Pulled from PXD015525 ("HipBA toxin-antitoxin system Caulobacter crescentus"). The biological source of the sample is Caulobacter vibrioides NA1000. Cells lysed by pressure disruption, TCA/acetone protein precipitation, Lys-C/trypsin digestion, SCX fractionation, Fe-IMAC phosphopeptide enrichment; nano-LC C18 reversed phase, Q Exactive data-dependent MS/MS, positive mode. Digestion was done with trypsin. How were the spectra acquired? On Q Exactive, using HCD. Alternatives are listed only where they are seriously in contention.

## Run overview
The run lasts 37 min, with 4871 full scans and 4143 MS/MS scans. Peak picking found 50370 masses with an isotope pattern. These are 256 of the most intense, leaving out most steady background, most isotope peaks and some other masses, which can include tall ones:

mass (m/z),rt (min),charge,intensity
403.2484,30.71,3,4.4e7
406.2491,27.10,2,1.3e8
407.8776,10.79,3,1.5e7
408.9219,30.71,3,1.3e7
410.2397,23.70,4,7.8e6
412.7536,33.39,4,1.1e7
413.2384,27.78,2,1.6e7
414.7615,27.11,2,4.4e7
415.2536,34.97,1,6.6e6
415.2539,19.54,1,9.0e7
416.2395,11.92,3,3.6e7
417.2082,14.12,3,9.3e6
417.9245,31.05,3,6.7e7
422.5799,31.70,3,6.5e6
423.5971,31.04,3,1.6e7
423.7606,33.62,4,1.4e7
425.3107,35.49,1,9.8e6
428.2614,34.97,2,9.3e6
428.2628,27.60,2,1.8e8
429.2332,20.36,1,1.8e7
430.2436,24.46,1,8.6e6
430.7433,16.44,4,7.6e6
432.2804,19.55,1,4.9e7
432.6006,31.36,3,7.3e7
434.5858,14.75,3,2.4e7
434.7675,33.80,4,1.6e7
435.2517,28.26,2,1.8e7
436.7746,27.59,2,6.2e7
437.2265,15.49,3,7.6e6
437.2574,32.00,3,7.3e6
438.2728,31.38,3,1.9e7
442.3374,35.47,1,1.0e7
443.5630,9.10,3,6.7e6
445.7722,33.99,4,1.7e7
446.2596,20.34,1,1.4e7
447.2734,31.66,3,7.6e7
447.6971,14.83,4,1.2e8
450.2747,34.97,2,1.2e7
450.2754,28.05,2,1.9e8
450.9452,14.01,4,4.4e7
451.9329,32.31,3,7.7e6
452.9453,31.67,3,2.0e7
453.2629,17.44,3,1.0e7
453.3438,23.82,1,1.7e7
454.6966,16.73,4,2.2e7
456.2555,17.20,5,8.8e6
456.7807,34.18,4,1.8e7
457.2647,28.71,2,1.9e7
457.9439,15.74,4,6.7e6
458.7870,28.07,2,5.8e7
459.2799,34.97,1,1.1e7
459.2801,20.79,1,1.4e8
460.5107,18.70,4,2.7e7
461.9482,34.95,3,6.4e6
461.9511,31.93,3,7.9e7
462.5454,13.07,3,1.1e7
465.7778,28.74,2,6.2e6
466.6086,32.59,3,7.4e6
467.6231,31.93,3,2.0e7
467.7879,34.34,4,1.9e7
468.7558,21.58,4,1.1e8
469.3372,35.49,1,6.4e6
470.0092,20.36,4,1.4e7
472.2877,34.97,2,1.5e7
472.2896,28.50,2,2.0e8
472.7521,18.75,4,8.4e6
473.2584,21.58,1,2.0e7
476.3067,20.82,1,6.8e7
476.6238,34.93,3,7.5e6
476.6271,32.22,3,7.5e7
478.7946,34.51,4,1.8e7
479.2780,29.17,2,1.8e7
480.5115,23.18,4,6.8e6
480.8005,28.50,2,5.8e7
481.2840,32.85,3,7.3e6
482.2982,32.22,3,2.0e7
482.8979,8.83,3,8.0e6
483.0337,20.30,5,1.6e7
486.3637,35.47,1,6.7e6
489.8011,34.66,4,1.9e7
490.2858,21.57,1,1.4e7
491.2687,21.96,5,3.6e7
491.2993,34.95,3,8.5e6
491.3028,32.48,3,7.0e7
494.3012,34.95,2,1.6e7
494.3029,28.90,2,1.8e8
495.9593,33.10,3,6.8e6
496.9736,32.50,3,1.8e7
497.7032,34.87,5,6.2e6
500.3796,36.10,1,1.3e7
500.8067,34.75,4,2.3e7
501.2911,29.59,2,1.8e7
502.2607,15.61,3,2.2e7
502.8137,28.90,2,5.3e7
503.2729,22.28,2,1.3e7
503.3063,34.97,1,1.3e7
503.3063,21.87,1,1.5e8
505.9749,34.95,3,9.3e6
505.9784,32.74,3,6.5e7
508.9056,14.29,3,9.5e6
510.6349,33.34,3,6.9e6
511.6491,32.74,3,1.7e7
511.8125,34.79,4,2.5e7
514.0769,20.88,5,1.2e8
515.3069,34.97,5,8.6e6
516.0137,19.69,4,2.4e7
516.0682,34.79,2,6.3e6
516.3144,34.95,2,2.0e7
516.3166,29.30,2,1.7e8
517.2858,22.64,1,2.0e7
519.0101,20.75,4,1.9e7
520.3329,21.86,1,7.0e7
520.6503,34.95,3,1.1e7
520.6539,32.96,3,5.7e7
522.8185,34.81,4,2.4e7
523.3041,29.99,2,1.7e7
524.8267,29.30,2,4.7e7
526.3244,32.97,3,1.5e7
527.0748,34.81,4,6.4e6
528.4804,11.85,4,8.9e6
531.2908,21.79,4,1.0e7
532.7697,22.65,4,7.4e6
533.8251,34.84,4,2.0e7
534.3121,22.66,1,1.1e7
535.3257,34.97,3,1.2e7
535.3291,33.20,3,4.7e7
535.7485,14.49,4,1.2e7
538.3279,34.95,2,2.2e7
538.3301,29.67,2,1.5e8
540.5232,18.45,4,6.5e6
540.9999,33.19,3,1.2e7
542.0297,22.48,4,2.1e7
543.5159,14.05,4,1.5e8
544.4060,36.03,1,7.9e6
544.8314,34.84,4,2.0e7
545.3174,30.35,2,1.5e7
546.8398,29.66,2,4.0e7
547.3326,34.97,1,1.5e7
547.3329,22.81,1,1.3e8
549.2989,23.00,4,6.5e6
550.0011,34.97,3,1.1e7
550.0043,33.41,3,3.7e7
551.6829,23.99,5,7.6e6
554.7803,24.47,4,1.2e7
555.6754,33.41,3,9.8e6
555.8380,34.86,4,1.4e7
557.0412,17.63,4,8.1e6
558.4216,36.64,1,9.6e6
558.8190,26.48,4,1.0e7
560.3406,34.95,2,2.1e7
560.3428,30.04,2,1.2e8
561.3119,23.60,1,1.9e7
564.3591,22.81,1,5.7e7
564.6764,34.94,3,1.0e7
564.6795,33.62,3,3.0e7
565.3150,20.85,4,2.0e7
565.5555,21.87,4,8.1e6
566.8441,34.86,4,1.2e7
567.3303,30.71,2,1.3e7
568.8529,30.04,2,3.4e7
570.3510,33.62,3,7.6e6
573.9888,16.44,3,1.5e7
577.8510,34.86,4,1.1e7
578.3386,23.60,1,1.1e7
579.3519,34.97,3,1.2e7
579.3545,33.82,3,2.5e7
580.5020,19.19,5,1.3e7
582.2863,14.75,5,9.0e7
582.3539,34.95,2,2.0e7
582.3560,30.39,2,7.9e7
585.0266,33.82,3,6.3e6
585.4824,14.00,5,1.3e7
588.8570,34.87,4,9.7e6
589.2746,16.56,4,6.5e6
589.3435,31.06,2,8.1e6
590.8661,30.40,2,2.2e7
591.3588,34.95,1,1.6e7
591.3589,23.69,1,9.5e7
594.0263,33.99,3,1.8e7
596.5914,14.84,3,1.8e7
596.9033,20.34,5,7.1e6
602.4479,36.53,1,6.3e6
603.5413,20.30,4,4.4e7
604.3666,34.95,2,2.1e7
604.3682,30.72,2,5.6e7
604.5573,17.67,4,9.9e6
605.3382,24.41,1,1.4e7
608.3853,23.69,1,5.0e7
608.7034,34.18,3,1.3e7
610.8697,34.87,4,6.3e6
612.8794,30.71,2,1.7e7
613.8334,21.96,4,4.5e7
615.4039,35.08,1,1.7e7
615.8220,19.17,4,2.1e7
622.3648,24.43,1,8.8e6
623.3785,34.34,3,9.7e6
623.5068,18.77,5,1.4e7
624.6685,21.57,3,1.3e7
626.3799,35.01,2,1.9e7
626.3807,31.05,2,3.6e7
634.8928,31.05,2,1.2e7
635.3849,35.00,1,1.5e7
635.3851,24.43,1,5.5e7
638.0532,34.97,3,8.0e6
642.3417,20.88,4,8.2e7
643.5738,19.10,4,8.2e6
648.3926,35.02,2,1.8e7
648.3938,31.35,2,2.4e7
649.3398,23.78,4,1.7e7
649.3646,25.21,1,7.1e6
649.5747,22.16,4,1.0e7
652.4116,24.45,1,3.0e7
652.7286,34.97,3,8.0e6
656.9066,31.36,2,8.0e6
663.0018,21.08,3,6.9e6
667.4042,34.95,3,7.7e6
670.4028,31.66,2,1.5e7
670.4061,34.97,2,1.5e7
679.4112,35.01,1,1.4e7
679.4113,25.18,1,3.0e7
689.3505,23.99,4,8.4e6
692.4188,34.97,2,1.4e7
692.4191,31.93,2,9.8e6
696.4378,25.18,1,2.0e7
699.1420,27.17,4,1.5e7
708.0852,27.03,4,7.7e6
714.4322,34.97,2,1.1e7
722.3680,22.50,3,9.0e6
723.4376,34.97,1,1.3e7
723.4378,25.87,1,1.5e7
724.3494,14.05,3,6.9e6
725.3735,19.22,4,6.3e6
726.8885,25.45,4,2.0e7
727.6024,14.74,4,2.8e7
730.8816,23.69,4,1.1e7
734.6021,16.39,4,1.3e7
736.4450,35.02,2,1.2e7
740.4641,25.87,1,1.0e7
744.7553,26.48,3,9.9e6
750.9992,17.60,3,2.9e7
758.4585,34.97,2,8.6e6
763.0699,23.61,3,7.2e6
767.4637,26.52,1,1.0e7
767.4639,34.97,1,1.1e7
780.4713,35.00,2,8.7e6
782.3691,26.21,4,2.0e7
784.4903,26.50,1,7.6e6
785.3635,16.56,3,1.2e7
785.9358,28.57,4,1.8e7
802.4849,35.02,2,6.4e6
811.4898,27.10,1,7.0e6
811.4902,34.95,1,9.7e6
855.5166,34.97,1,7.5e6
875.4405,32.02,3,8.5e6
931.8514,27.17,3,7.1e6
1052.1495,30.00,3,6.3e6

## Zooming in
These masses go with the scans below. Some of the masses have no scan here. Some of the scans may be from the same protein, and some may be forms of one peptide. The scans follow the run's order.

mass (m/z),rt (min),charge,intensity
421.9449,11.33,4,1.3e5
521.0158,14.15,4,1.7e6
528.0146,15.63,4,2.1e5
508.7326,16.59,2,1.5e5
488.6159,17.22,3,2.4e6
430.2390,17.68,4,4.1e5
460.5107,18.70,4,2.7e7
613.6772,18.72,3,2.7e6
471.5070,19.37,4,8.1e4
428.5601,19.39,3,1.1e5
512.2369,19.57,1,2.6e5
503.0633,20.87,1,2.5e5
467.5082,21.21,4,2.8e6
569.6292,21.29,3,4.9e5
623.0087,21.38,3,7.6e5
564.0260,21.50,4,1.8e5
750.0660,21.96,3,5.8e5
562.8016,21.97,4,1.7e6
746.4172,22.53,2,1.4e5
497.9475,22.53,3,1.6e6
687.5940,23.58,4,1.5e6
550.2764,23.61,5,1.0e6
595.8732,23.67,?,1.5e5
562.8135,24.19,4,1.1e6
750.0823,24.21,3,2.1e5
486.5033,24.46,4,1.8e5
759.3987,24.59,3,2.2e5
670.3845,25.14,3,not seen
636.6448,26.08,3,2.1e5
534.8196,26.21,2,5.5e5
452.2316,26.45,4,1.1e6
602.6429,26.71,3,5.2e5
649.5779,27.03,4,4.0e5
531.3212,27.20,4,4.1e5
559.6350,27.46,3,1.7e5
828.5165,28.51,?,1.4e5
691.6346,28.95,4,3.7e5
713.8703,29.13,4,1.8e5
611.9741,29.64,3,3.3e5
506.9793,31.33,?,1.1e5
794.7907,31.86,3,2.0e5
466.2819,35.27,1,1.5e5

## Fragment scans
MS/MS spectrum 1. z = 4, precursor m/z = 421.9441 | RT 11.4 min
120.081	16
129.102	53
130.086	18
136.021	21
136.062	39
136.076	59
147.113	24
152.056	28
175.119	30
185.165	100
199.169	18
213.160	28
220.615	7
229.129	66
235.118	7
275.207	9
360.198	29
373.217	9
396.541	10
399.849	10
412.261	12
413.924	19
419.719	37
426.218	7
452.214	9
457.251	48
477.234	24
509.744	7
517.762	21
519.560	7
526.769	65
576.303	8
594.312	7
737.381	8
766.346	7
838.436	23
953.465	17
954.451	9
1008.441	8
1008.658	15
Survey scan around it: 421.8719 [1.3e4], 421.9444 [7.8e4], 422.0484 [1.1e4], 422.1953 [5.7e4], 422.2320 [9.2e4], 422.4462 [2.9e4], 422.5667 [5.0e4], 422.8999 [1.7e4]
Fragment annotation: 175.119 (y1 +R); 360.198 (y3 +NA); 457.251 (y4 +P); 229.129 (y4^2); 594.312 (y5 +H); 452.214 (y8^2 +HGD); 519.560 (y14^3); 220.615 (y4-17^2); 120.081 (immonium F); 136.076 (immonium Y)
Rank 1: KYGDGFNHGDHPNAR
P(correct): 99%

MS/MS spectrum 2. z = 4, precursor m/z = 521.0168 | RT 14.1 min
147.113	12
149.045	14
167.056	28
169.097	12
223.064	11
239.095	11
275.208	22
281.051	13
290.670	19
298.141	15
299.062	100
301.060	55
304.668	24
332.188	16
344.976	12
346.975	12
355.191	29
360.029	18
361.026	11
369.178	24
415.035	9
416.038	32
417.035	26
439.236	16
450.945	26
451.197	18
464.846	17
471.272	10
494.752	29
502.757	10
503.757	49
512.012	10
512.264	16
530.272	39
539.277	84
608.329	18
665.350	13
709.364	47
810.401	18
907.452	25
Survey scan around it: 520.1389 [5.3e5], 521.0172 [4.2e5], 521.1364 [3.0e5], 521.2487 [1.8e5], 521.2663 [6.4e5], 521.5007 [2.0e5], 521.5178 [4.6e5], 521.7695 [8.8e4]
Fragment annotation: 147.113 (y1 +K); 275.208 (y2 +K); 810.401 (y7); 907.452 (y8 +P); 502.757 (y9^2 +P); 471.272 (b5); 608.329 (b6 +H); 304.668 (b6^2); 355.191 (b7^2 +T); 439.236 (b9^2 +PA); 503.757 (b10^2 +E); 539.277 (b11^2 +A); 494.752 (b10-18^2); 530.272 (b11-18^2); 169.097 (internal-PA); 298.141 (internal-PAE); 369.178 (internal-PAEA)
Rank 1: SRVGAHTPAEAPPTGFDDKK
P(correct): 99%

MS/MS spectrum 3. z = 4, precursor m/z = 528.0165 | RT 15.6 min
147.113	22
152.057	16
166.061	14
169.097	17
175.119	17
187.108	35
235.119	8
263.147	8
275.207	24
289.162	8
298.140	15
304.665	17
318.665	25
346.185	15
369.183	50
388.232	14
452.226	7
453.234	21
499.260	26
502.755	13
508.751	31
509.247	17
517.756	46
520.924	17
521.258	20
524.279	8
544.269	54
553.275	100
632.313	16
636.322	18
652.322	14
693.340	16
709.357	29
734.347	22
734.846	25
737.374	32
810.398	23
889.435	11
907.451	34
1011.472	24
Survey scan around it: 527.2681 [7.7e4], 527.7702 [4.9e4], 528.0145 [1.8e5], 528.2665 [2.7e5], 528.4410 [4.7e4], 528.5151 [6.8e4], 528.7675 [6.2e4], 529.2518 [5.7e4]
Against scan 2, this peptide measures about 28.00 Da heavier. The peaks in common include scan 2's y1, y2, y7, y8 and y9^2. Shifted by that mass, divided by the ion's charge: that scan's b5 to 499.260, b6 to 636.322, b6^2 to 318.665, b7^2 to 369.183, b9^2 to 453.234.
Fragment annotation: 147.113 (y1 +K); 275.207 (y2 +K); 652.322 (y5 +FDD); 709.357 (y6 +G); 810.398 (y7 +T); 907.451 (y8 +P); 502.755 (y9^2 +P); 499.260 (b5); 636.322 (b6 +H); 318.665 (b6^2); 737.374 (b7 +T); 369.183 (b7^2); 453.234 (b9^2 +PA); 517.756 (b10^2 +E); 553.275 (b11^2 +A); 187.108 (y3-17^2); 889.435 (y8-18); 508.751 (b10-18^2); 509.247 (b10-17^2); 544.269 (b11-18^2); 169.097 (internal-PA); 298.140 (internal-PAE)
Rank 1: [Formyl]-SRVGAHTPAEAPPTGFDDKK
P(correct): 75%
Could also be: another sequence or form [25%]

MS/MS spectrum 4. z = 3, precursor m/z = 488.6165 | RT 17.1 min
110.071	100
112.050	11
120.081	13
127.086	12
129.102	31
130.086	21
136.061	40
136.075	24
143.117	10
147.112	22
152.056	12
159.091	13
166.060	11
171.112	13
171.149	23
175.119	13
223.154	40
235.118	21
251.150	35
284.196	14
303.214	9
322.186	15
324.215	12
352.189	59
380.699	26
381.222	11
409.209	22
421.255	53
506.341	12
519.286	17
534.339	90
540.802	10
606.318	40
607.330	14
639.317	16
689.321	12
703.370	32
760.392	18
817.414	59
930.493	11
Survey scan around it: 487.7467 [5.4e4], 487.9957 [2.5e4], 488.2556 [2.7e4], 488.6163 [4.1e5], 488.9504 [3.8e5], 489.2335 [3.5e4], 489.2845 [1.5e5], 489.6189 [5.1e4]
Fragment annotation: 147.112 (y1 +K); 303.214 (y2 +R); 519.286 (y4 +SE); 606.318 (y5 +S); 703.370 (y6 +P); 352.189 (y6^2); 760.392 (y7 +G); 380.699 (y7^2); 817.414 (y8 +G); 409.209 (y8^2); 930.493 (y9 +L); 251.150 (b2 +HI); 322.186 (b3 +A); 421.255 (b4 +V); 534.339 (b5 +L); 324.215 (b6^2 +L); 129.102 (y1-18); 130.086 (y1-17); 223.154 (a2); 506.341 (a5); 143.117 (internal-AV-28); 171.112 (internal-AV); 284.196 (internal-IAV); 110.071 (immonium H)
Rank 1: HIAVLLGGPSSERK
P(correct): 99%

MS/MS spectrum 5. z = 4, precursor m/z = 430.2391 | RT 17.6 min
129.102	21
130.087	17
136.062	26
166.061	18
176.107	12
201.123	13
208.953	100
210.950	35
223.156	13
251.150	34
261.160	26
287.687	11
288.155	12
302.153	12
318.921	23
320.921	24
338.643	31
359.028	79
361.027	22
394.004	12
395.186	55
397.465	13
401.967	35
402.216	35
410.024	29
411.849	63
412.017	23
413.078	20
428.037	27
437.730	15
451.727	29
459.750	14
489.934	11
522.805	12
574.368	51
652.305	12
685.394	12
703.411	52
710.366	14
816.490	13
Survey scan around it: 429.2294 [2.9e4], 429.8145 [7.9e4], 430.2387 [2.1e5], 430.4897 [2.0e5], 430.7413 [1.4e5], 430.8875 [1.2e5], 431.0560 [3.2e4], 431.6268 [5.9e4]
Fragment annotation: 574.368 (y5); 287.687 (y5^2); 703.411 (y6 +E); 816.490 (y7 +L); 522.805 (y9^2 +DL); 489.934 (y13^3); 401.967 (y14^4 +H); 251.150 (b2 +LH); 302.153 (b5^2 +SQH); 395.186 (b7^2 +AD); 451.727 (b8^2 +L); 129.102 (y1-18); 130.087 (y1-17); 685.394 (y6-18); 223.156 (a2); 402.216 (y14^4 M+1)
Rank 1: LHSQHADLLEGIRTK
P(correct): 99%

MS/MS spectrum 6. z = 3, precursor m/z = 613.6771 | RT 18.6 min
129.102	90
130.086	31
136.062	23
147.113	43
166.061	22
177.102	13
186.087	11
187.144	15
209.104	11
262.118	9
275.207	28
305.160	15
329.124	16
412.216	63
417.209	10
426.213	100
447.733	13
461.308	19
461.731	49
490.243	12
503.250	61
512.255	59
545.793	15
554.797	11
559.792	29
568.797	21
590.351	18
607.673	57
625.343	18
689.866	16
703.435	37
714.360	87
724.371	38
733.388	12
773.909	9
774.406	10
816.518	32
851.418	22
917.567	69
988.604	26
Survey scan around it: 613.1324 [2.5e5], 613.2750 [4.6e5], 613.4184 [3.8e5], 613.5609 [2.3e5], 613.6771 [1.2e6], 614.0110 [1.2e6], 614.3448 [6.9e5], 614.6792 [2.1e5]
Fragment annotation: 147.113 (y1 +K); 275.207 (y2 +K); 461.308 (y4 +SV); 590.351 (y5 +E); 703.435 (y6 +L); 816.518 (y7 +I); 917.567 (y8 +T); 988.604 (y9 +A); 714.360 (b6); 851.418 (b7 +H); 426.213 (b7^2); 461.731 (b8^2 +A); 512.255 (b9^2 +T); 568.797 (b10^2 +I); 625.343 (b11^2 +L); 689.866 (b12^2 +E); 129.102 (y1-18); 130.086 (y1-17); 417.209 (b7-18^2); 503.250 (b9-18^2); 559.792 (b10-18^2); 724.371 (b13-18^2); 773.909 (b14-18^2); 187.144 (a2); 607.673 (parent-18^3); 209.104 (internal-HA); 774.406 (b14-18^2 M+1)
Rank 1: TIRPMDHATILESVKK
P(correct): 99%

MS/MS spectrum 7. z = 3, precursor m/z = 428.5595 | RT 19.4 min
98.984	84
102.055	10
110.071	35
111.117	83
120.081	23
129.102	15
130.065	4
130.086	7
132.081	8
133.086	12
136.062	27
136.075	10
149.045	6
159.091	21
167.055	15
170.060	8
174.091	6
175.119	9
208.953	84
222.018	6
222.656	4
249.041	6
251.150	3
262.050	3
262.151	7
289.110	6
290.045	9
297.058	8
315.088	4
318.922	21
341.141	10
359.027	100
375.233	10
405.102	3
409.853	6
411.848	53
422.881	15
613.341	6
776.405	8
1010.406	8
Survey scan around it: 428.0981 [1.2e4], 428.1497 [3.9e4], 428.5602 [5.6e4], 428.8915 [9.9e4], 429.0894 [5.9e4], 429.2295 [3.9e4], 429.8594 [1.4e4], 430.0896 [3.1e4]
Fragment annotation: 175.119 (y1 +R); 262.151 (y2 +S); 375.233 (y3 +L); 613.341 (y5 +TH); 776.405 (y6 +Y); 422.881 (parent-17^3); 110.071 (immonium H); 136.075 (immonium Y); 159.091 (immonium W)
Rank 1: WALHYTHLSR
P(correct): 80%
Could also be: another sequence or form [20%]

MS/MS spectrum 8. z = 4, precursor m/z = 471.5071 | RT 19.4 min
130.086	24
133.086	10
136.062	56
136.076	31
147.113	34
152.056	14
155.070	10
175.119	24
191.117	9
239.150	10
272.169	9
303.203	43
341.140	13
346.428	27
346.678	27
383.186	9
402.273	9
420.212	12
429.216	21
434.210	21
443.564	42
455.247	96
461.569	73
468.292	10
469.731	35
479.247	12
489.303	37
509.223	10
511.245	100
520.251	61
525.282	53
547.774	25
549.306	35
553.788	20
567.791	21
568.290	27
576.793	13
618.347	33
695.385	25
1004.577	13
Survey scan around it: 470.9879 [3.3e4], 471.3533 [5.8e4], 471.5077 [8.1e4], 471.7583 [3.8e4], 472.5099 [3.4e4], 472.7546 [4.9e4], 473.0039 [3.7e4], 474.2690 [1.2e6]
Fragment annotation: 147.113 (y1 +K); 303.203 (y2 +K[Formyl]); 402.273 (y3 +V); 489.303 (y4 +S); 618.347 (y5 +E); 468.292 (b4); 434.210 (b7^2 +M[Oxidation]DH); 469.731 (b8^2 +A); 520.251 (b9^2 +T); 576.793 (b10^2 +I); 130.086 (y1-17); 511.245 (b9-18^2); 567.791 (b10-18^2); 568.290 (b10-17^2)
Rank 1: TIRPM[Oxidation]DHATILESVK[Formyl]K
P(correct): 85%
Could also be: another sequence or form [15%]

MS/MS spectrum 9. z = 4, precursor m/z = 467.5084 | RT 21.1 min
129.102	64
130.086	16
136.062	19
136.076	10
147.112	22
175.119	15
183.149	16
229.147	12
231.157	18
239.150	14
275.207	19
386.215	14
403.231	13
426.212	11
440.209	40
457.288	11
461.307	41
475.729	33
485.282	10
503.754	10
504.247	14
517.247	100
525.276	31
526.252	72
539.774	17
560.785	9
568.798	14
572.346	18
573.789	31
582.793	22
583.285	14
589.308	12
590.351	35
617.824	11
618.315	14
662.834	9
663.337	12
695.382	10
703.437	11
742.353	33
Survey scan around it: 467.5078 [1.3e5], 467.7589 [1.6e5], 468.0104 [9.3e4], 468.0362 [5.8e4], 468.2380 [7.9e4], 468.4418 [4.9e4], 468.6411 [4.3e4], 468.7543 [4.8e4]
Against scan 6, this peptide measures about 28.00 Da heavier. Shared peaks include that scan's y1, y2, y4, y5 and y6. Moved by the same mass, divided by the ion's charge: that scan's b6 to 742.353, b7^2 to 440.209, b8^2 to 475.729, b9^2 to 526.252, b10^2 to 582.793.
Fragment annotation: 147.112 (y1 +K); 275.207 (y2 +K); 461.307 (y4 +SV); 231.157 (y4^2); 590.351 (y5 +E); 703.437 (y6 +L); 742.353 (b6); 440.209 (b7^2 +H); 475.729 (b8^2 +A); 526.252 (b9^2 +T); 582.793 (b10^2 +I); 129.102 (y1-18); 130.086 (y1-17); 517.247 (b9-18^2); 573.789 (b10-18^2)
Rank 1: [Formyl]-TIRPMDHATILESVKK
P(correct): 80%
Could also be: another sequence or form [20%]

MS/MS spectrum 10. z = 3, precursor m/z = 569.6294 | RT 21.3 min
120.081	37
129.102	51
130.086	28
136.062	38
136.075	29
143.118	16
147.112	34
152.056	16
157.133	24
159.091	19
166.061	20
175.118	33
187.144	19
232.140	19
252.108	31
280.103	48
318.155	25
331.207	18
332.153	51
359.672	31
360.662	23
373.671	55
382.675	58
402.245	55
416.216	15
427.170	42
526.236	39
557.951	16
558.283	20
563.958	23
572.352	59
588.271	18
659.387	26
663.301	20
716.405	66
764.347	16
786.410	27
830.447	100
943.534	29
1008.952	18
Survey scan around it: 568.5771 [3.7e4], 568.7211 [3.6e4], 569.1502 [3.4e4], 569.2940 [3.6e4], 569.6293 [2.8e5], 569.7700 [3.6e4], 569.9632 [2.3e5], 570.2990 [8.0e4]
Fragment annotation: 175.118 (y1 +R); 232.140 (y2 +G); 331.207 (y3 +V); 402.245 (y4 +A); 572.352 (y6 +GL); 659.387 (y7 +S); 716.405 (y8 +G); 830.447 (y9 +N); 943.534 (y10 +L); 280.103 (b3 +[Formyl]-GGH); 427.170 (b4 +F); 526.236 (b5 +V); 663.301 (b6 +H); 332.153 (b6^2); 764.347 (b7 +T); 382.675 (b7^2); 373.671 (b7-18^2); 588.271 (b12-17^2); 252.108 (a3); 563.958 (parent-17^3); 120.081 (immonium F)
Rank 1: [Formyl]-GGHFVHTLNGSGLAVGR
P(correct): 90%

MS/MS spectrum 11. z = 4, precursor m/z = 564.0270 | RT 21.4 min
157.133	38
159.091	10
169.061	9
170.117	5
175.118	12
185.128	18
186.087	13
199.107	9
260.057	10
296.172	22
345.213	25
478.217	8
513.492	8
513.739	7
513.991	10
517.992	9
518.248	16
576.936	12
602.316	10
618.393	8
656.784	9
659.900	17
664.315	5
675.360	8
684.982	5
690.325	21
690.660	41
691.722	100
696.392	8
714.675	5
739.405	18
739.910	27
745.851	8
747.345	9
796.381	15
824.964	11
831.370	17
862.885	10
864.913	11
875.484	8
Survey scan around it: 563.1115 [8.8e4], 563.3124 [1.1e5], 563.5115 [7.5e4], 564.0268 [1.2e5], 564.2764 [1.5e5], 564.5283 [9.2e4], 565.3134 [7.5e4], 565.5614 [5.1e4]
Fragment annotation: 345.213 (y3 +PTK); 602.316 (y6 +AGE); 664.315 (y12^2); 745.851 (y13^2 +Y); 796.381 (y14^2 +T); 864.913 (y15^2 +H); 576.936 (y15^3); 690.325 (y18^3 +PGW); 517.992 (y18^4); 185.128 (b2 +IA); 157.133 (a2); 478.217 (internal-PGWH); 159.091 (immonium W); 518.248 (y18^4 M+1); 690.660 (y18^3 M+1)
Rank 1: IAPGWHTYWRNPGDAGEPTK
P(correct): 90%

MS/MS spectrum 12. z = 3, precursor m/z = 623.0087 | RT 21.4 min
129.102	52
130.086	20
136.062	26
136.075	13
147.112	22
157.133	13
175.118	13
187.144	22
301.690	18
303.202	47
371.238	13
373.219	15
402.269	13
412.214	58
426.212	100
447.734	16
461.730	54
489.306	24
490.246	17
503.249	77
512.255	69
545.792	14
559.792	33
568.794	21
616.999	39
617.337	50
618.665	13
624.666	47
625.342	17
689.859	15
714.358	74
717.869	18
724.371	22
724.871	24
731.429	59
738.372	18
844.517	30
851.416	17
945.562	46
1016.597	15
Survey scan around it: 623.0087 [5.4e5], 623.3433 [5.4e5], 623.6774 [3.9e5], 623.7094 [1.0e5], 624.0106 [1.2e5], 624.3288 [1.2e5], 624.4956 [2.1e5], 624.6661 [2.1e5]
Relative to scan 8, the neutral mass is about 16.00 Da lighter. Recurring here: scan 8's y1, y2, y3 and y4. Moved by the same mass, divided by the ion's charge: that scan's b7^2 to 426.212, b8^2 to 461.730, b9^2 to 512.255, b10^2 to 568.794.
Fragment annotation: 147.112 (y1 +K); 303.202 (y2 +K[Formyl]); 402.269 (y3 +V); 489.306 (y4 +S); 731.429 (y6 +LE); 844.517 (y7 +I); 945.562 (y8 +T); 1016.597 (y9 +A); 371.238 (b3 +TIR); 714.358 (b6 +PMD); 851.416 (b7 +H); 426.212 (b7^2); 461.730 (b8^2 +A); 512.255 (b9^2 +T); 568.794 (b10^2 +I); 625.342 (b11^2 +L); 689.859 (b12^2 +E); 129.102 (y1-18); 130.086 (y1-17); 503.249 (b9-18^2); 559.792 (b10-18^2); 724.371 (b13-18^2); 187.144 (a2); 616.999 (parent-18^3); 617.337 (parent-17^3); 724.871 (b13-18^2 M+1)
Rank 1: TIRPMDHATILESVK[Formyl]K
P(correct): 90%

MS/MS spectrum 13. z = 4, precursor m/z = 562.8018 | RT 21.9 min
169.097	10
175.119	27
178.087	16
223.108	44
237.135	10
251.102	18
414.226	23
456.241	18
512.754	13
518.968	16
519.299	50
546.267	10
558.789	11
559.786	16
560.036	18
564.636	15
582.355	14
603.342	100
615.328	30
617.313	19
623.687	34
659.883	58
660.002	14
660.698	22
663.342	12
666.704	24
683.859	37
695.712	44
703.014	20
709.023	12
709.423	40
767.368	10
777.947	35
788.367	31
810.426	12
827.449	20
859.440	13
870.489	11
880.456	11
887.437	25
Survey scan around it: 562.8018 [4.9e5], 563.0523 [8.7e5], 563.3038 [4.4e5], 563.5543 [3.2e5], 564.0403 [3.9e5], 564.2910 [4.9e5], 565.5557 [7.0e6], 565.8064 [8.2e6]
Fragment annotation: 175.119 (y1 +R); 827.449 (y7); 414.226 (y7^2); 519.299 (y9^2 +PI); 603.342 (y11^2 +PA); 659.883 (y12^2 +L); 709.423 (y13^2 +V); 777.947 (y14^2 +H); 518.968 (y14^3); 623.687 (y18^3); 666.704 (y19^3 +E); 695.712 (y20^3 +S); 251.102 (b2 +YS); 810.426 (y7-17); 223.108 (a2); 169.097 (internal-PA); 237.135 (internal-HV)
Rank 1: YSEGGSIHVLPAPIPNAVRDR
P(correct): 99%

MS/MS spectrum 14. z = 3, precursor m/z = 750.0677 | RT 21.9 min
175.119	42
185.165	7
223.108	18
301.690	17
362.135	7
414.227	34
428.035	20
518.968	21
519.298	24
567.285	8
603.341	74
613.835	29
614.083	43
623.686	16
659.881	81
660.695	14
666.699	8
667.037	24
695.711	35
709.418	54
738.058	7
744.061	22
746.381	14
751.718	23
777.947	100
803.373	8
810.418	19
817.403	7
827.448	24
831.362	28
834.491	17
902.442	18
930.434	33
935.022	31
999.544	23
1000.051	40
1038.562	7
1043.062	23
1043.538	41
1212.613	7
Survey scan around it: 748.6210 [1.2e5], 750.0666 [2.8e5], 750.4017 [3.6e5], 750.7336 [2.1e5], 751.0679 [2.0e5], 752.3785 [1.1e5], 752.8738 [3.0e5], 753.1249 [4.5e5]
The same neutral mass as scan 13, in a different charge state and at about the same time. The peaks in common include that scan's y9^2, y11^2, y12^2, y13^2, y14^2, y18^3, y19^3 and y20^3.
Fragment annotation: 175.119 (y1 +R); 827.448 (y7); 414.227 (y7^2); 519.298 (y9^2 +PI); 603.341 (y11^2 +PA); 659.881 (y12^2 +L); 709.418 (y13^2 +V); 777.947 (y14^2 +H); 834.491 (y15^2 +I); 935.022 (y18^2 +GGS); 623.686 (y18^3); 999.544 (y19^2 +E); 666.699 (y19^3); 1043.062 (y20^2 +S); 695.711 (y20^3); 831.362 (b8); 930.434 (b9 +V); 810.418 (y7-17); 362.135 (b3-18); 223.108 (a2); 803.373 (a8); 902.442 (a9); 744.061 (parent-18^3); 1000.051 (y19^2 M+1)
Rank 1: YSEGGSIHVLPAPIPNAVRDR
P(correct): 99%

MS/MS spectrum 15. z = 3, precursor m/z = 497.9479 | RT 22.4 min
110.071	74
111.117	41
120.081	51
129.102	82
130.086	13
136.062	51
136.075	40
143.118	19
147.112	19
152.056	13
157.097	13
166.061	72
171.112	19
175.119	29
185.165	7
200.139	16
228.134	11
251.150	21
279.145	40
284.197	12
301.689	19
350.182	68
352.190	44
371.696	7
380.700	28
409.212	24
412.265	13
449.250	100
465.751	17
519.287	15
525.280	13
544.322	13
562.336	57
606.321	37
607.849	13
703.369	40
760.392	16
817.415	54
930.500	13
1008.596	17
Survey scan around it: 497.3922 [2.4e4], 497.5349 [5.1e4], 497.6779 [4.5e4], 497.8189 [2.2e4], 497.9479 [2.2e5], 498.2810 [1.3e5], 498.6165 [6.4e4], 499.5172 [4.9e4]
Relative to scan 4, this peptide measures about 27.99 Da heavier. Shared peaks include scan 4's y5, y6, y6^2, y7, y7^2, y8, y8^2 and y9. Moved by the same mass: scan 4's b2 to 279.145, b3 to 350.182, b4 to 449.250, b5 to 562.336.
Fragment annotation: 147.112 (y1 +K); 519.287 (y4 +SER); 606.321 (y5 +S); 703.369 (y6 +P); 352.190 (y6^2); 760.392 (y7 +G); 380.700 (y7^2); 817.415 (y8 +G); 409.212 (y8^2); 930.500 (y9 +L); 465.751 (y9^2); 166.061 (b1 +[Formyl]-H); 279.145 (b2 +I); 350.182 (b3 +A); 449.250 (b4 +V); 562.336 (b5 +L); 129.102 (y1-18); 130.086 (y1-17); 371.696 (y7-18^2); 544.322 (b5-18); 251.150 (a2); 143.118 (internal-AV-28); 171.112 (internal-AV); 228.134 (internal-LGG); 284.197 (internal-IAV); 110.071 (immonium H)
Rank 1: [Formyl]-HIAVLLGGPSSERK
P(correct): 90%

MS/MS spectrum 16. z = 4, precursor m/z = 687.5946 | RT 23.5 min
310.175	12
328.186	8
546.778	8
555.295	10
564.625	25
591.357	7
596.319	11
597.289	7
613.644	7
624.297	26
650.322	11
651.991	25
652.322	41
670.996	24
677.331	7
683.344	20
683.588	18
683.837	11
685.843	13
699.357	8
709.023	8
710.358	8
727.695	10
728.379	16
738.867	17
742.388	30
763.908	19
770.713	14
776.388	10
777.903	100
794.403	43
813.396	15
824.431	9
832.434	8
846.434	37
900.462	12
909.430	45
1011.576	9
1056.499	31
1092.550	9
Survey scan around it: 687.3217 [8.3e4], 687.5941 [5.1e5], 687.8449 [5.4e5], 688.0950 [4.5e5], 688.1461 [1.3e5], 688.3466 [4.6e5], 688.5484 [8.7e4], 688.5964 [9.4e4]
Fragment annotation: 310.175 (y2 +YK); 624.297 (y5 +GEQ); 794.403 (y7 +GI); 909.430 (y8 +D); 1056.499 (y9 +F); 597.289 (y10^2 +H); 900.462 (b7); 650.322 (b10^2 +RNE); 685.843 (b11^2 +A); 742.388 (b12^2 +I); 777.903 (b13^2 +A); 846.434 (b14^2 +H); 564.625 (b14^3); 613.644 (b15^3 +F); 651.991 (b16^3 +D); 670.996 (b17^3 +G); 727.695 (b19^3 +IG); 770.713 (b20^3 +E); 813.396 (b21^3 +Q); 776.388 (y7-18); 677.331 (b11-17^2); 683.344 (parent-17^4); 652.322 (b16^3 M+1)
Rank 1: ITREVWDRNEAIAHFDGIGEQYK
P(correct): 99%

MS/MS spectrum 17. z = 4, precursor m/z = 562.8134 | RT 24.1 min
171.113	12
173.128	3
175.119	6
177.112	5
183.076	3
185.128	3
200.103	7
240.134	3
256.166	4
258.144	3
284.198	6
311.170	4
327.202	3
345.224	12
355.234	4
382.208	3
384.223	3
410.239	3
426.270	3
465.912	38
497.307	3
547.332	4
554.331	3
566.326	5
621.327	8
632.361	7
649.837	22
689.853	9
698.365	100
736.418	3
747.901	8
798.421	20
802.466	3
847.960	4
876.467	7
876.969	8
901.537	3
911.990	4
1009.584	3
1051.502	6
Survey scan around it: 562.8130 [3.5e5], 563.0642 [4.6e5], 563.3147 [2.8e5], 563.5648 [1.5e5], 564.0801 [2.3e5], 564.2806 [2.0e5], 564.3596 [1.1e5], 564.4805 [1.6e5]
Fragment annotation: 175.119 (y1 +R); 345.224 (y3 +VA); 621.327 (y11^2); 649.837 (y12^2 +G); 698.365 (y13^2 +P); 465.912 (y13^3); 747.901 (y14^2 +V); 798.421 (y15^2 +T); 847.960 (y16^2 +V); 876.467 (y17^2 +G); 911.990 (y18^2 +A); 171.113 (b2 +AV); 284.198 (b3 +L); 355.234 (b4 +A); 426.270 (b5 +A); 497.307 (b6 +A); 554.331 (b7 +G); 689.853 (y13-17^2); 185.128 (internal-LA); 200.103 (internal-AAG); 240.134 (internal-GVT-18); 256.166 (internal-LAA); 258.144 (internal-GVT); 311.170 (internal-VPGG); 327.202 (internal-LAAA); 382.208 (internal-PGGGL); 876.969 (y17^2 M+1)
Rank 1: AVLAAAGVTVPGGGLFNRHDVAR
P(correct): 99%

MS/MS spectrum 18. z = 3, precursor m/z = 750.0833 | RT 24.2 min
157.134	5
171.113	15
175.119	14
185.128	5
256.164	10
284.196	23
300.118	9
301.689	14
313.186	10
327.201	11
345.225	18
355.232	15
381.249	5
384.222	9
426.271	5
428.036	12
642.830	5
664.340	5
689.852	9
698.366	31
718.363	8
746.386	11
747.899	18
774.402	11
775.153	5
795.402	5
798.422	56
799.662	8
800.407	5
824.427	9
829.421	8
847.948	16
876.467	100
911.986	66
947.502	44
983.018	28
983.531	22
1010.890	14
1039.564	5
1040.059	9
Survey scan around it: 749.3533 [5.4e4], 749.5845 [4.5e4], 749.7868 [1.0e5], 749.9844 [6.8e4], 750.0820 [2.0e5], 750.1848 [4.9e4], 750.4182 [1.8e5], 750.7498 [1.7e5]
The same neutral mass as scan 17, at another charge and at about the same time. Recurring here: that scan's y1, y3, y13^2, y14^2, y15^2, y16^2, y17^2 and y18^2.
Fragment annotation: 175.119 (y1 +R); 345.225 (y3 +VA); 698.366 (y13^2); 747.899 (y14^2 +V); 798.422 (y15^2 +T); 847.948 (y16^2 +V); 876.467 (y17^2 +G); 911.986 (y18^2 +A); 947.502 (y19^2 +A); 983.018 (y20^2 +A); 1039.564 (y21^2 +L); 171.113 (b2 +AV); 284.196 (b3 +L); 355.232 (b4 +A); 426.271 (b5 +A); 689.852 (y13-17^2); 157.134 (internal-LA-28); 185.128 (internal-LA); 256.164 (internal-LAA); 327.201 (internal-LAAA); 1040.059 (y21^2 M+1)
Rank 1: AVLAAAGVTVPGGGLFNRHDVAR
P(correct): 99%

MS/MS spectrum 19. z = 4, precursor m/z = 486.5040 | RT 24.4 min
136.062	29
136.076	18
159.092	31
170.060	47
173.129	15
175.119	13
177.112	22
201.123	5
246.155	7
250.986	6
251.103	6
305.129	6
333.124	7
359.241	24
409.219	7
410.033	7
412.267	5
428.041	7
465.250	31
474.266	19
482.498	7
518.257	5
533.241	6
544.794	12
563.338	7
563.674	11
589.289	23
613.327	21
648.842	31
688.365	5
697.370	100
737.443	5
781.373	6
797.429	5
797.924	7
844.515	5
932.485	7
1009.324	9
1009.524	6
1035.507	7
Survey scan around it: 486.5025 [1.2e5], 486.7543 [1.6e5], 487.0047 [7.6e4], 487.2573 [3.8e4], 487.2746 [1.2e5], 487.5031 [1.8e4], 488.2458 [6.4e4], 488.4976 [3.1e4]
Fragment annotation: 175.119 (y1 +R); 246.155 (y2 +A); 359.241 (y3 +L); 474.266 (y4 +D); 589.289 (y5 +D); 688.365 (y6 +V); 932.485 (y8 +PF); 544.794 (y9^2 +R); 613.327 (y10^2 +H); 409.219 (y10^3); 648.842 (y11^2 +A); 697.370 (y12^2 +P); 465.250 (y12^3); 797.429 (y14^2 +SI); 173.129 (internal-SI-28); 201.123 (internal-SI); 251.103 (internal-YS); 136.076 (immonium Y); 159.092 (immonium W); 797.924 (y14^2 M+1)
Rank 1: WYSIPAHRPFVDDLAR
P(correct): 99%

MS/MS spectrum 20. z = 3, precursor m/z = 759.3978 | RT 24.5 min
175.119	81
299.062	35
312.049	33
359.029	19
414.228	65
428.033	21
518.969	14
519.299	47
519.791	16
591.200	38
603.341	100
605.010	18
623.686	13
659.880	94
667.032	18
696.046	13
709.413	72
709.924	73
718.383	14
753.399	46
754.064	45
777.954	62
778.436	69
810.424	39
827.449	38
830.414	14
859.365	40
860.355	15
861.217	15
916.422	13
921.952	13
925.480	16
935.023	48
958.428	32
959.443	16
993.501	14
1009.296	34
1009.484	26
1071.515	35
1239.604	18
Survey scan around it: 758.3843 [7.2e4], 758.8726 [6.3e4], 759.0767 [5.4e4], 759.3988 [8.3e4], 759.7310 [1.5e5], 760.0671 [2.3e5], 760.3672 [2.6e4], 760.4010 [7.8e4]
Fragment annotation: 175.119 (y1 +R); 827.449 (y7); 414.228 (y7^2); 519.299 (y9^2 +PI); 603.341 (y11^2 +PA); 659.880 (y12^2 +L); 709.413 (y13^2 +V); 777.954 (y14^2 +H); 935.023 (y18^2); 623.686 (y18^3); 859.365 (b8); 958.428 (b9 +V); 1071.515 (b10 +L); 1239.604 (b12 +PA); 810.424 (y7-17); 591.200 (b6-18); 753.399 (parent-18^3)
Rank 1: [Formyl]-YSEGGSIHVLPAPIPNAVRDR
P(correct): 35%
Could also be: another sequence or form [65%]

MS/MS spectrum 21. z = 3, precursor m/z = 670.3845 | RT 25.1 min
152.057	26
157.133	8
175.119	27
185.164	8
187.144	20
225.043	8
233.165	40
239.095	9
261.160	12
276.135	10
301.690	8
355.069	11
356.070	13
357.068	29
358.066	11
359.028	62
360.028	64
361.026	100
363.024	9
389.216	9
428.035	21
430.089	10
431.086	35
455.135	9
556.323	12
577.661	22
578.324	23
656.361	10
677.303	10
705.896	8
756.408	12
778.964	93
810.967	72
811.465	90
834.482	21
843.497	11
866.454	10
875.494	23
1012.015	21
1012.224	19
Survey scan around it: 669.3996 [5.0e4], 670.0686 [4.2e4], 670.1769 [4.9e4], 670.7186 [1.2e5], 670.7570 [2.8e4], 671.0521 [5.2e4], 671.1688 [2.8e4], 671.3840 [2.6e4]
Fragment annotation: 175.119 (y1 +R); 656.361 (y12^2); 705.896 (y13^2 +V); 810.967 (y15^2 +PL); 261.160 (b2 +IF); 389.216 (b3 +Q); 578.324 (b10^2); 778.964 (y15-64^2); 233.165 (a2); 811.465 (y15^2 M+1)
Rank 1: IFQPLVGM[Oxidation]RPLPAVAVER
P(correct): 80%
Could also be: another sequence or form [20%]

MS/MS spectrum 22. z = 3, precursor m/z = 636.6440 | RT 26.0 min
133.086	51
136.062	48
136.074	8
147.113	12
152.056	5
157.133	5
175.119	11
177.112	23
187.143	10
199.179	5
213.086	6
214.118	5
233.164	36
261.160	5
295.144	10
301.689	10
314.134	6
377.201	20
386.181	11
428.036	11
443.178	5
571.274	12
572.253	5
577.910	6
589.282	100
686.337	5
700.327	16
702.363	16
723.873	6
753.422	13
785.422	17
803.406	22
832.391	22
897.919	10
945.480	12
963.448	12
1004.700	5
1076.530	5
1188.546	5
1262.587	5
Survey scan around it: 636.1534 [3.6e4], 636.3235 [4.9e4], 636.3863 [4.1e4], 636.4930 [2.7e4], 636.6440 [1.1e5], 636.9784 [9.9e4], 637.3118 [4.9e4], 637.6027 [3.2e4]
Fragment annotation: no ion series assigned
Rank 1: unassigned

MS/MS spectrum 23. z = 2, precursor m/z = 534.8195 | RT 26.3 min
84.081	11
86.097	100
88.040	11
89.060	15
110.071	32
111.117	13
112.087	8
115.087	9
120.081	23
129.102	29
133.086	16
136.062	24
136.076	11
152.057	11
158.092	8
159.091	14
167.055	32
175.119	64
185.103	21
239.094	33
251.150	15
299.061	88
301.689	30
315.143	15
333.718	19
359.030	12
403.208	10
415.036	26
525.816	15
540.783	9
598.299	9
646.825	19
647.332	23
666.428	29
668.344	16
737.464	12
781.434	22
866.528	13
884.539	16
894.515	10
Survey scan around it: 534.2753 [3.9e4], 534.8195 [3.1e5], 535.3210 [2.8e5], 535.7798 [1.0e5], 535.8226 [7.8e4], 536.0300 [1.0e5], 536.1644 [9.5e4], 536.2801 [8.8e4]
Fragment annotation: 175.119 (y1 +R); 666.428 (y6); 333.718 (y6^2); 737.464 (y7 +A); 884.539 (y8 +F); 185.103 (b1 +[Formyl]-R); 403.208 (b3 +FA); 668.344 (b6 +PPA); 781.434 (b7 +L); 894.515 (b8 +L); 158.092 (y1-17); 315.143 (b2-17); 866.528 (a8); 525.816 (parent-18^2); 86.097 (immonium L/I); 112.087 (immonium R-17); 120.081 (immonium F)
Rank 1: [Formyl]-RFAPPALLR
P(correct): 85%
Could also be: another sequence or form [15%]

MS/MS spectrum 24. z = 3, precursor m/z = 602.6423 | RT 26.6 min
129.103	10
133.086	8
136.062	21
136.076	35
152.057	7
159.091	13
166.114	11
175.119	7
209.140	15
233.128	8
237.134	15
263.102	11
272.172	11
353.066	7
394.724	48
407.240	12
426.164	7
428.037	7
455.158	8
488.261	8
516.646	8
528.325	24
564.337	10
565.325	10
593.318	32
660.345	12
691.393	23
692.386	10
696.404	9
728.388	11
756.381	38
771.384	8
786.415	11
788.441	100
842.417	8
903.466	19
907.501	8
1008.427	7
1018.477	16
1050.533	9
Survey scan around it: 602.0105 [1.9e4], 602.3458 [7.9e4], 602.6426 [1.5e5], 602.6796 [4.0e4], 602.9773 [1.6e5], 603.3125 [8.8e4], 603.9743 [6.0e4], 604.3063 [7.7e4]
Fragment annotation: 528.325 (y5); 691.393 (y6 +Y); 788.441 (y7 +P); 394.724 (y7^2); 1050.533 (y9 +FD); 237.134 (b2 +HV); 407.240 (b4 +GL); 593.318 (b5 +W); 756.381 (b6 +Y); 1018.477 (b8 +FD); 129.103 (y1-18); 209.140 (a2); 565.325 (a5); 728.388 (a6); 263.102 (internal-FD); 426.164 (internal-YFD); 488.261 (internal-PYAR); 136.076 (immonium Y); 159.091 (immonium W)
Rank 1: HVGLWYFDPYARPGK
P(correct): 99%

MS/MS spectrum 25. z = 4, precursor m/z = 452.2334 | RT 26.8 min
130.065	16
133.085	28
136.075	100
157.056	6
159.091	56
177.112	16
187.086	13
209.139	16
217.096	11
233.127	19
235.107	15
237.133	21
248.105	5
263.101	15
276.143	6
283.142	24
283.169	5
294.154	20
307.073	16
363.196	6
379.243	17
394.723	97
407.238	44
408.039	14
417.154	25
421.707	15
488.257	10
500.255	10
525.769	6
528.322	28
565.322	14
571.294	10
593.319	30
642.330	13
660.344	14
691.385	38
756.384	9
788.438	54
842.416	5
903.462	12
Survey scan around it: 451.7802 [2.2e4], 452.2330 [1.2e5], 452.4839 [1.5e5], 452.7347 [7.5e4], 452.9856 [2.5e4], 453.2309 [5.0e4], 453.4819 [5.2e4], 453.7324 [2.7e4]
The same neutral mass as scan 24, in a different charge state and at about the same time. The peaks in common include that scan's b2, b4, b5, b6, y5, y6, y7 and y7^2.
Fragment annotation: 528.322 (y5); 691.385 (y6 +Y); 788.438 (y7 +P); 394.723 (y7^2); 525.769 (y9^2 +FD); 237.133 (b2 +HV); 294.154 (b3 +G); 407.238 (b4 +L); 593.319 (b5 +W); 756.384 (b6 +Y); 276.143 (b3-18); 209.139 (a2); 379.243 (a4); 565.322 (a5); 235.107 (internal-YA); 263.101 (internal-FD); 488.257 (internal-PYAR); 642.330 (internal-PYARPG); 136.075 (immonium Y); 159.091 (immonium W)
Rank 1: HVGLWYFDPYARPGK
P(correct): 99%

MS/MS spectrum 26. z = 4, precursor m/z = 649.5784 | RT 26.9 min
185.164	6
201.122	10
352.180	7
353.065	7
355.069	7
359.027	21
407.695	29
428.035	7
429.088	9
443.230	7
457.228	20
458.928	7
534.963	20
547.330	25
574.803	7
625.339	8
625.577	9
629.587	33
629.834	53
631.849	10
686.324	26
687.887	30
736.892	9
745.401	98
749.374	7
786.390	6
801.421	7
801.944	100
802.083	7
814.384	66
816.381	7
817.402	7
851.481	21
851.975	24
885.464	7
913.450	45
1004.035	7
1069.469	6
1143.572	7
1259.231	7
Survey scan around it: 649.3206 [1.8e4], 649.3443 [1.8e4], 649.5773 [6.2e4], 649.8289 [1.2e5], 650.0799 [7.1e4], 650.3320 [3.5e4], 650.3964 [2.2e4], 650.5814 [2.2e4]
Fragment annotation: 686.324 (b6); 814.384 (b7 +Q); 407.695 (b7^2); 913.450 (b8 +V); 457.228 (b8^2); 786.390 (a7)
Rank 1: LCRPSEQVLDLLDRKPEQFT[Phospho]K
P(correct): 45%
Could also be: LCRPS[Phospho]EQVLDLLDRKPEQFTK [15%]; another sequence or form [40%]

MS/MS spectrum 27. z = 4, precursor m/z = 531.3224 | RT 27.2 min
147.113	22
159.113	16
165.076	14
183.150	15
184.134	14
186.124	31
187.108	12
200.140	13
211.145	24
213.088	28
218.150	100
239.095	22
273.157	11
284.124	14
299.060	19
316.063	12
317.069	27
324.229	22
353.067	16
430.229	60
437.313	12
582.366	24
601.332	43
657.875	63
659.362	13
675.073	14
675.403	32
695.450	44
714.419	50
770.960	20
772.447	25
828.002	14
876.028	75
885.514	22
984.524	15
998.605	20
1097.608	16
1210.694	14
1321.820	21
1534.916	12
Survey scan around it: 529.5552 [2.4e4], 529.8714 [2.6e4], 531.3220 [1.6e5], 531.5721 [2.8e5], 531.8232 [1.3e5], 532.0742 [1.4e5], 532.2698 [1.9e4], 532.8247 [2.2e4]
Fragment annotation: 147.113 (y1 +K); 218.150 (y2 +A); 430.229 (y4 +PD); 601.332 (y10^2); 657.875 (y11^2 +L); 714.419 (y12^2 +L); 770.960 (y13^2 +L); 876.028 (y15^2 +PL); 675.073 (y18^3 +SGK); 187.108 (b2 +VS); 582.366 (b6); 695.450 (b7 +L); 200.140 (y2-18); 159.113 (a2); 183.150 (internal-PL-28); 186.124 (internal-GK); 211.145 (internal-PL); 213.088 (internal-PD); 273.157 (internal-SGK); 284.124 (internal-PDA); 324.229 (internal-PLL); 437.313 (internal-PLLL); 675.403 (y18^3 M+1)
Rank 1: VSGKPLLLLYRPEILPDAK
P(correct): 99%

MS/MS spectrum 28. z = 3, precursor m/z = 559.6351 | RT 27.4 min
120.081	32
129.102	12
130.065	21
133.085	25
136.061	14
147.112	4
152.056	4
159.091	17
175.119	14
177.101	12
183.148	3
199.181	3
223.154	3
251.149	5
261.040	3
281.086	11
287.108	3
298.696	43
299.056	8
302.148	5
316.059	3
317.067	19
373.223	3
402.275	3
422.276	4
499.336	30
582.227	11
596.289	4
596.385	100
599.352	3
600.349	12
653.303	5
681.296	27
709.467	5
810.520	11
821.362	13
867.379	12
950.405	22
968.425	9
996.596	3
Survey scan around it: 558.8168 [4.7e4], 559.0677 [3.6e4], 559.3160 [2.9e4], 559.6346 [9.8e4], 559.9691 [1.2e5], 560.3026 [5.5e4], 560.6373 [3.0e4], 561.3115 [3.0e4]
Fragment annotation: 175.119 (y1 +R); 402.275 (y3 +VK); 499.336 (y4 +P); 596.385 (y5 +P); 298.696 (y5^2); 709.467 (y6 +L); 810.520 (y7 +T); 996.596 (y8 +W); 281.086 (b2 +[Formyl]-DH); 582.227 (b5 +PFG); 681.296 (b6 +V); 867.379 (b7 +W); 968.425 (b8 +T); 950.405 (b8-18); 653.303 (a6); 302.148 (internal-PFG); 422.276 (internal-PPVK); 120.081 (immonium F); 159.091 (immonium W)
Rank 1: [Formyl]-DHPFGVWTLPPVKR
P(correct): 85%
Could also be: another sequence or form [15%]

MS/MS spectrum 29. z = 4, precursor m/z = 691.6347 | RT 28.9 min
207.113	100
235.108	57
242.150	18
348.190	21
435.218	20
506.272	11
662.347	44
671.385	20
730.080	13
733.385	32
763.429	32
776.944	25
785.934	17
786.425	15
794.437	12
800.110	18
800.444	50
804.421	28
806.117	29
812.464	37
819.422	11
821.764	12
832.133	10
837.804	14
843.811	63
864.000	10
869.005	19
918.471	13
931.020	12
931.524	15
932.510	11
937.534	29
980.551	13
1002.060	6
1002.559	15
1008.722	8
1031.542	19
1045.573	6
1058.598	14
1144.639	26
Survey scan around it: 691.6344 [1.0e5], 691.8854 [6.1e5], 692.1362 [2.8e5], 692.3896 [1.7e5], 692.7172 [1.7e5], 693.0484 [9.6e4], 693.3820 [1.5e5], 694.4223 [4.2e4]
Fragment annotation: 435.218 (y5); 662.347 (y8 +GGL); 733.385 (y9 +A); 804.421 (y10 +A); 776.944 (y17^2); 812.464 (y18^2 +A); 869.005 (y19^2 +L); 937.534 (y20^2 +H); 1002.060 (y21^2 +E); 1058.598 (y22^2 +L); 1144.639 (y24^2 +TA); 763.429 (y24^3); 843.811 (y26^3 +LQ); 235.108 (b2 +AY); 348.190 (b3 +L); 931.020 (b17^2); 980.551 (b18^2 +V); 806.117 (b24^3); 207.113 (a2); 242.150 (internal-LQ); 931.524 (b17^2 M+1)
Rank 1: AYLQTALEHLAPRPVSLVAAGGLSGSGK
P(correct): 99%

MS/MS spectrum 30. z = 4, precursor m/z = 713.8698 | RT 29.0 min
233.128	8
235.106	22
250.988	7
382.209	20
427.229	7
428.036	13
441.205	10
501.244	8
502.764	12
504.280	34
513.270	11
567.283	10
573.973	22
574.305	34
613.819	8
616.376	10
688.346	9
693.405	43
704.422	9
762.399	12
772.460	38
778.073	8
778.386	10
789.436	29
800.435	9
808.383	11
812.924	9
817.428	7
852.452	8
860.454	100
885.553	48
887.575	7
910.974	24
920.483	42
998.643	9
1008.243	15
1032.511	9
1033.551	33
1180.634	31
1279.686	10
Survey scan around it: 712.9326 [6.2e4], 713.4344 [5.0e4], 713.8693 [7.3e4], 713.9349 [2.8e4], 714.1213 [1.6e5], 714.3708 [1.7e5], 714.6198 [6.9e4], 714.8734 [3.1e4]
Fragment annotation: 789.436 (y7); 920.483 (y8 +M); 1033.551 (y9 +I); 1180.634 (y10 +F); 1279.686 (y11 +V); 860.454 (y16^2); 573.973 (y16^3); 910.974 (y17^2 +T); 504.280 (b4); 1032.511 (b10); 567.283 (b11^2 +T); 778.386 (b16-18^2); 235.106 (a2); 441.205 (internal-PTGGQ); 574.305 (y16^3 M+1)
Rank 1: DFKLPGGGPYTPTGGQVFIMGNAMLRK
P(correct): 90%

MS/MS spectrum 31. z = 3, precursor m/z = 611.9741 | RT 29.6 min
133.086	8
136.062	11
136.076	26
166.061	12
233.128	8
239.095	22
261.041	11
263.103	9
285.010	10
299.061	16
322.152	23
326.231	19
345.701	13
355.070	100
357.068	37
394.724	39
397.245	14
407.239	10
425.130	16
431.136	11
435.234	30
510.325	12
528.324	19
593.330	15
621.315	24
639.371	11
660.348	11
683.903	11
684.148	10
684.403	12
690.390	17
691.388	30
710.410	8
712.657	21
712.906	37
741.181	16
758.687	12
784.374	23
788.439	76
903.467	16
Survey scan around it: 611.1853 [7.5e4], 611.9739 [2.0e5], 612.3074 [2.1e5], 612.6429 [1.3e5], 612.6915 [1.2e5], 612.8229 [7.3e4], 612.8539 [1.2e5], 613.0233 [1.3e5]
Against scan 24, this peptide measures about 28.00 Da heavier. Recurring here: that scan's y5, y6, y7 and y7^2. Shifted by that mass: scan 24's b4 to 435.234, b5 to 621.315, b6 to 784.374.
Fragment annotation: 528.324 (y5); 691.388 (y6 +Y); 788.439 (y7 +P); 394.724 (y7^2); 903.467 (y8 +D); 166.061 (b1 +[Formyl]-H); 322.152 (b3 +VG); 435.234 (b4 +L); 621.315 (b5 +W); 784.374 (b6 +Y); 407.239 (a4); 136.076 (immonium Y)
Rank 1: [Formyl]-HVGLWYFDPYARPGK
P(correct): 90%

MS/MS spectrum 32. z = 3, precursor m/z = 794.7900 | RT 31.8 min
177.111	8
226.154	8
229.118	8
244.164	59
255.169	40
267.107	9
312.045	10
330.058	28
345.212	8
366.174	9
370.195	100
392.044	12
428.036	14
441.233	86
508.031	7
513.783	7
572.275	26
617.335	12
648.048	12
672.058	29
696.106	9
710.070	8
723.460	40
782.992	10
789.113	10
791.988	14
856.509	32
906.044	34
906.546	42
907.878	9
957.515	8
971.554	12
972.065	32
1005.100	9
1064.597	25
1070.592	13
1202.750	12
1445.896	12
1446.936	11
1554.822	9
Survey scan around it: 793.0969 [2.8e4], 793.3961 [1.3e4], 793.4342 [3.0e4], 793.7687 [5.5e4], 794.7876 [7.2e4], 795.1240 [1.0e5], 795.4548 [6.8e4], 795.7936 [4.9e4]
Fragment annotation: 244.164 (y2 +PK); 345.212 (y3 +T); 1445.896 (y13); 723.460 (y13^2); 791.988 (y14^2 +H); 856.509 (y15^2 +E); 906.044 (y16^2 +V); 971.554 (y17^2 +M); 1064.597 (y19^2 +DA); 710.070 (y19^3); 255.169 (b2 +[Formyl]-LL); 370.195 (b3 +D); 441.233 (b4 +A); 572.275 (b5 +M); 226.154 (y2-18); 782.992 (y14-18^2); 789.113 (parent-17^3); 229.118 (internal-LD); 267.107 (internal-EH); 366.174 (internal-VEH); 906.546 (y16^2 M+1)
Rank 1: [Formyl]-LLDAMVEHPILVNRPIVVTPK
P(correct): 40%
Could also be: another sequence or form [60%]

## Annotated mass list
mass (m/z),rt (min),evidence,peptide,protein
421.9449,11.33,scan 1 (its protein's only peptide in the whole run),KYGDGFNHGDHPNAR,Urea carboxylase-associated protein 2 (A0A0H3C8G8) (rests on one peptide)
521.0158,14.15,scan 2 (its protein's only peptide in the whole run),SRVGAHTPAEAPPTGFDDKK,Carboxy-terminal processing protease (A0A0H3CF90) (rests on one peptide)
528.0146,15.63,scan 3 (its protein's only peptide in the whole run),[Formyl]-SRVGAHTPAEAPPTGFDDKK (uncertain),"Carboxy-terminal processing protease (A0A0H3CF90), if the peptide is right (rests on one peptide)"
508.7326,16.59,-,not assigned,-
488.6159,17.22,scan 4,HIAVLLGGPSSERK,ddl
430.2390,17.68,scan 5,LHSQHADLLEGIRTK,atpA
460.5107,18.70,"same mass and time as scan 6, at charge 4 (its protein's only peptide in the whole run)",TIRPMDHATILESVKK,Pyruvate dehydrogenase E1 component subunit beta (A0A0H3C950) (rests on one peptide)
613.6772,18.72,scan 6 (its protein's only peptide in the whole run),TIRPMDHATILESVKK,Pyruvate dehydrogenase E1 component subunit beta (A0A0H3C950) (rests on one peptide)
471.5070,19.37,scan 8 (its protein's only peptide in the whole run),TIRPM[Oxidation]DHATILESVK[Formyl]K,Pyruvate dehydrogenase E1 component subunit beta (A0A0H3C950) (rests on one peptide)
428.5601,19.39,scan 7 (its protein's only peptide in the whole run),WALHYTHLSR (uncertain),"Prolyl endopeptidase family (A0A0H3CCK4), if the peptide is right (rests on one peptide)"
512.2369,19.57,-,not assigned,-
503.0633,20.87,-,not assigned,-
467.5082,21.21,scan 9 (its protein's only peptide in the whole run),[Formyl]-TIRPMDHATILESVKK (uncertain),"Pyruvate dehydrogenase E1 component subunit beta (A0A0H3C950), if the peptide is right (rests on one peptide)"
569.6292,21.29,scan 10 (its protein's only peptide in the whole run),[Formyl]-GGHFVHTLNGSGLAVGR,serS (rests on one peptide)
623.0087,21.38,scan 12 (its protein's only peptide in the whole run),TIRPMDHATILESVK[Formyl]K,Pyruvate dehydrogenase E1 component subunit beta (A0A0H3C950) (rests on one peptide)
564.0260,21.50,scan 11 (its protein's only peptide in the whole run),IAPGWHTYWRNPGDAGEPTK,Thiol:disulfide interchange protein DsbD (A0A0H3C693) (rests on one peptide)
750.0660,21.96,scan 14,YSEGGSIHVLPAPIPNAVRDR,ddl
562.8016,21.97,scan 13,YSEGGSIHVLPAPIPNAVRDR,ddl
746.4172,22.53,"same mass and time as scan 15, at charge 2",[Formyl]-HIAVLLGGPSSERK,ddl
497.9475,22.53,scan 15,[Formyl]-HIAVLLGGPSSERK,ddl
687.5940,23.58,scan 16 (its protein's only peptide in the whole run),ITREVWDRNEAIAHFDGIGEQYK,thrS (rests on one peptide)
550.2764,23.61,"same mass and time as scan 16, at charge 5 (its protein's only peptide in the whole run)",ITREVWDRNEAIAHFDGIGEQYK,thrS (rests on one peptide)
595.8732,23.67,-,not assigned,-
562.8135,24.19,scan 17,AVLAAAGVTVPGGGLFNRHDVAR,ddl
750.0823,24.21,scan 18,AVLAAAGVTVPGGGLFNRHDVAR,ddl
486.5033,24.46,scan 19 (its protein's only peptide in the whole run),WYSIPAHRPFVDDLAR,addB (rests on one peptide)
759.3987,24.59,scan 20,[Formyl]-YSEGGSIHVLPAPIPNAVRDR (only a guess),"ddl, if the peptide is right"
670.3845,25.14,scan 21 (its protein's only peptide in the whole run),IFQPLVGM[Oxidation]RPLPAVAVER (uncertain),"Heme:hemopexin-binding protein (A0A0H3C583), if the peptide is right (rests on one peptide)"
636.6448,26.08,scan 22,not assigned,-
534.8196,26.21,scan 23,[Formyl]-RFAPPALLR,Multifunctional fatty acid oxidation complex subunit alpha FadJ (A0A0H3C4F3)
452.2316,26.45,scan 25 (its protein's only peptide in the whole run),HVGLWYFDPYARPGK,Peptidyl-dipeptidase DCP (A0A0H3CG38) (rests on one peptide)
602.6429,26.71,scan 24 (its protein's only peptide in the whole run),HVGLWYFDPYARPGK,Peptidyl-dipeptidase DCP (A0A0H3CG38) (rests on one peptide)
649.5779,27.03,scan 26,LCRPSEQVLDLLDRKPEQFT[Phospho]K (only a guess),"Arsenate reductase (A0A0H3C8A8), if the peptide is right"
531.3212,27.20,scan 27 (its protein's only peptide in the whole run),VSGKPLLLLYRPEILPDAK,Glycosyltransferase family 99 protein WbsX (A0A0H3C4C1) (rests on one peptide)
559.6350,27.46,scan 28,[Formyl]-DHPFGVWTLPPVKR,Methyltransferase (A0A0H3CA74)
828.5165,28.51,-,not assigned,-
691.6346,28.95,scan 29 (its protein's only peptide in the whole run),AYLQTALEHLAPRPVSLVAAGGLSGSGK,Gluconate kinase (A0A0H3C6T3) (rests on one peptide)
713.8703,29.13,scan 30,DFKLPGGGPYTPTGGQVFIMGNAMLRK,Multifunctional fatty acid oxidation complex subunit alpha FadJ (A0A0H3C4F3)
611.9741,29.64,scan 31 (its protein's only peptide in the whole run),[Formyl]-HVGLWYFDPYARPGK,Peptidyl-dipeptidase DCP (A0A0H3CG38) (rests on one peptide)
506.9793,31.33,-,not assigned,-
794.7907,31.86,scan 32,[Formyl]-LLDAMVEHPILVNRPIVVTPK (only a guess),"Arsenate reductase (A0A0H3C8A8), if the peptide is right"
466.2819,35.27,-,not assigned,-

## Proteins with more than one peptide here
- Scans 4, 13, 14, 15, 17 and 18: 3 peptides of D-alanine--D-alanine ligase (ddl, Q9A5A9). These scans cover residues 15-28, 113-135 and 224-244 of its 324 residues. Scan 20 may belong here too.
- Scans 23 and 30: 2 peptides of Multifunctional fatty acid oxidation complex subunit alpha FadJ (CCNA_00074, A0A0H3C4F3). These scans cover residues 224-250 and 704-712 of its 733 residues.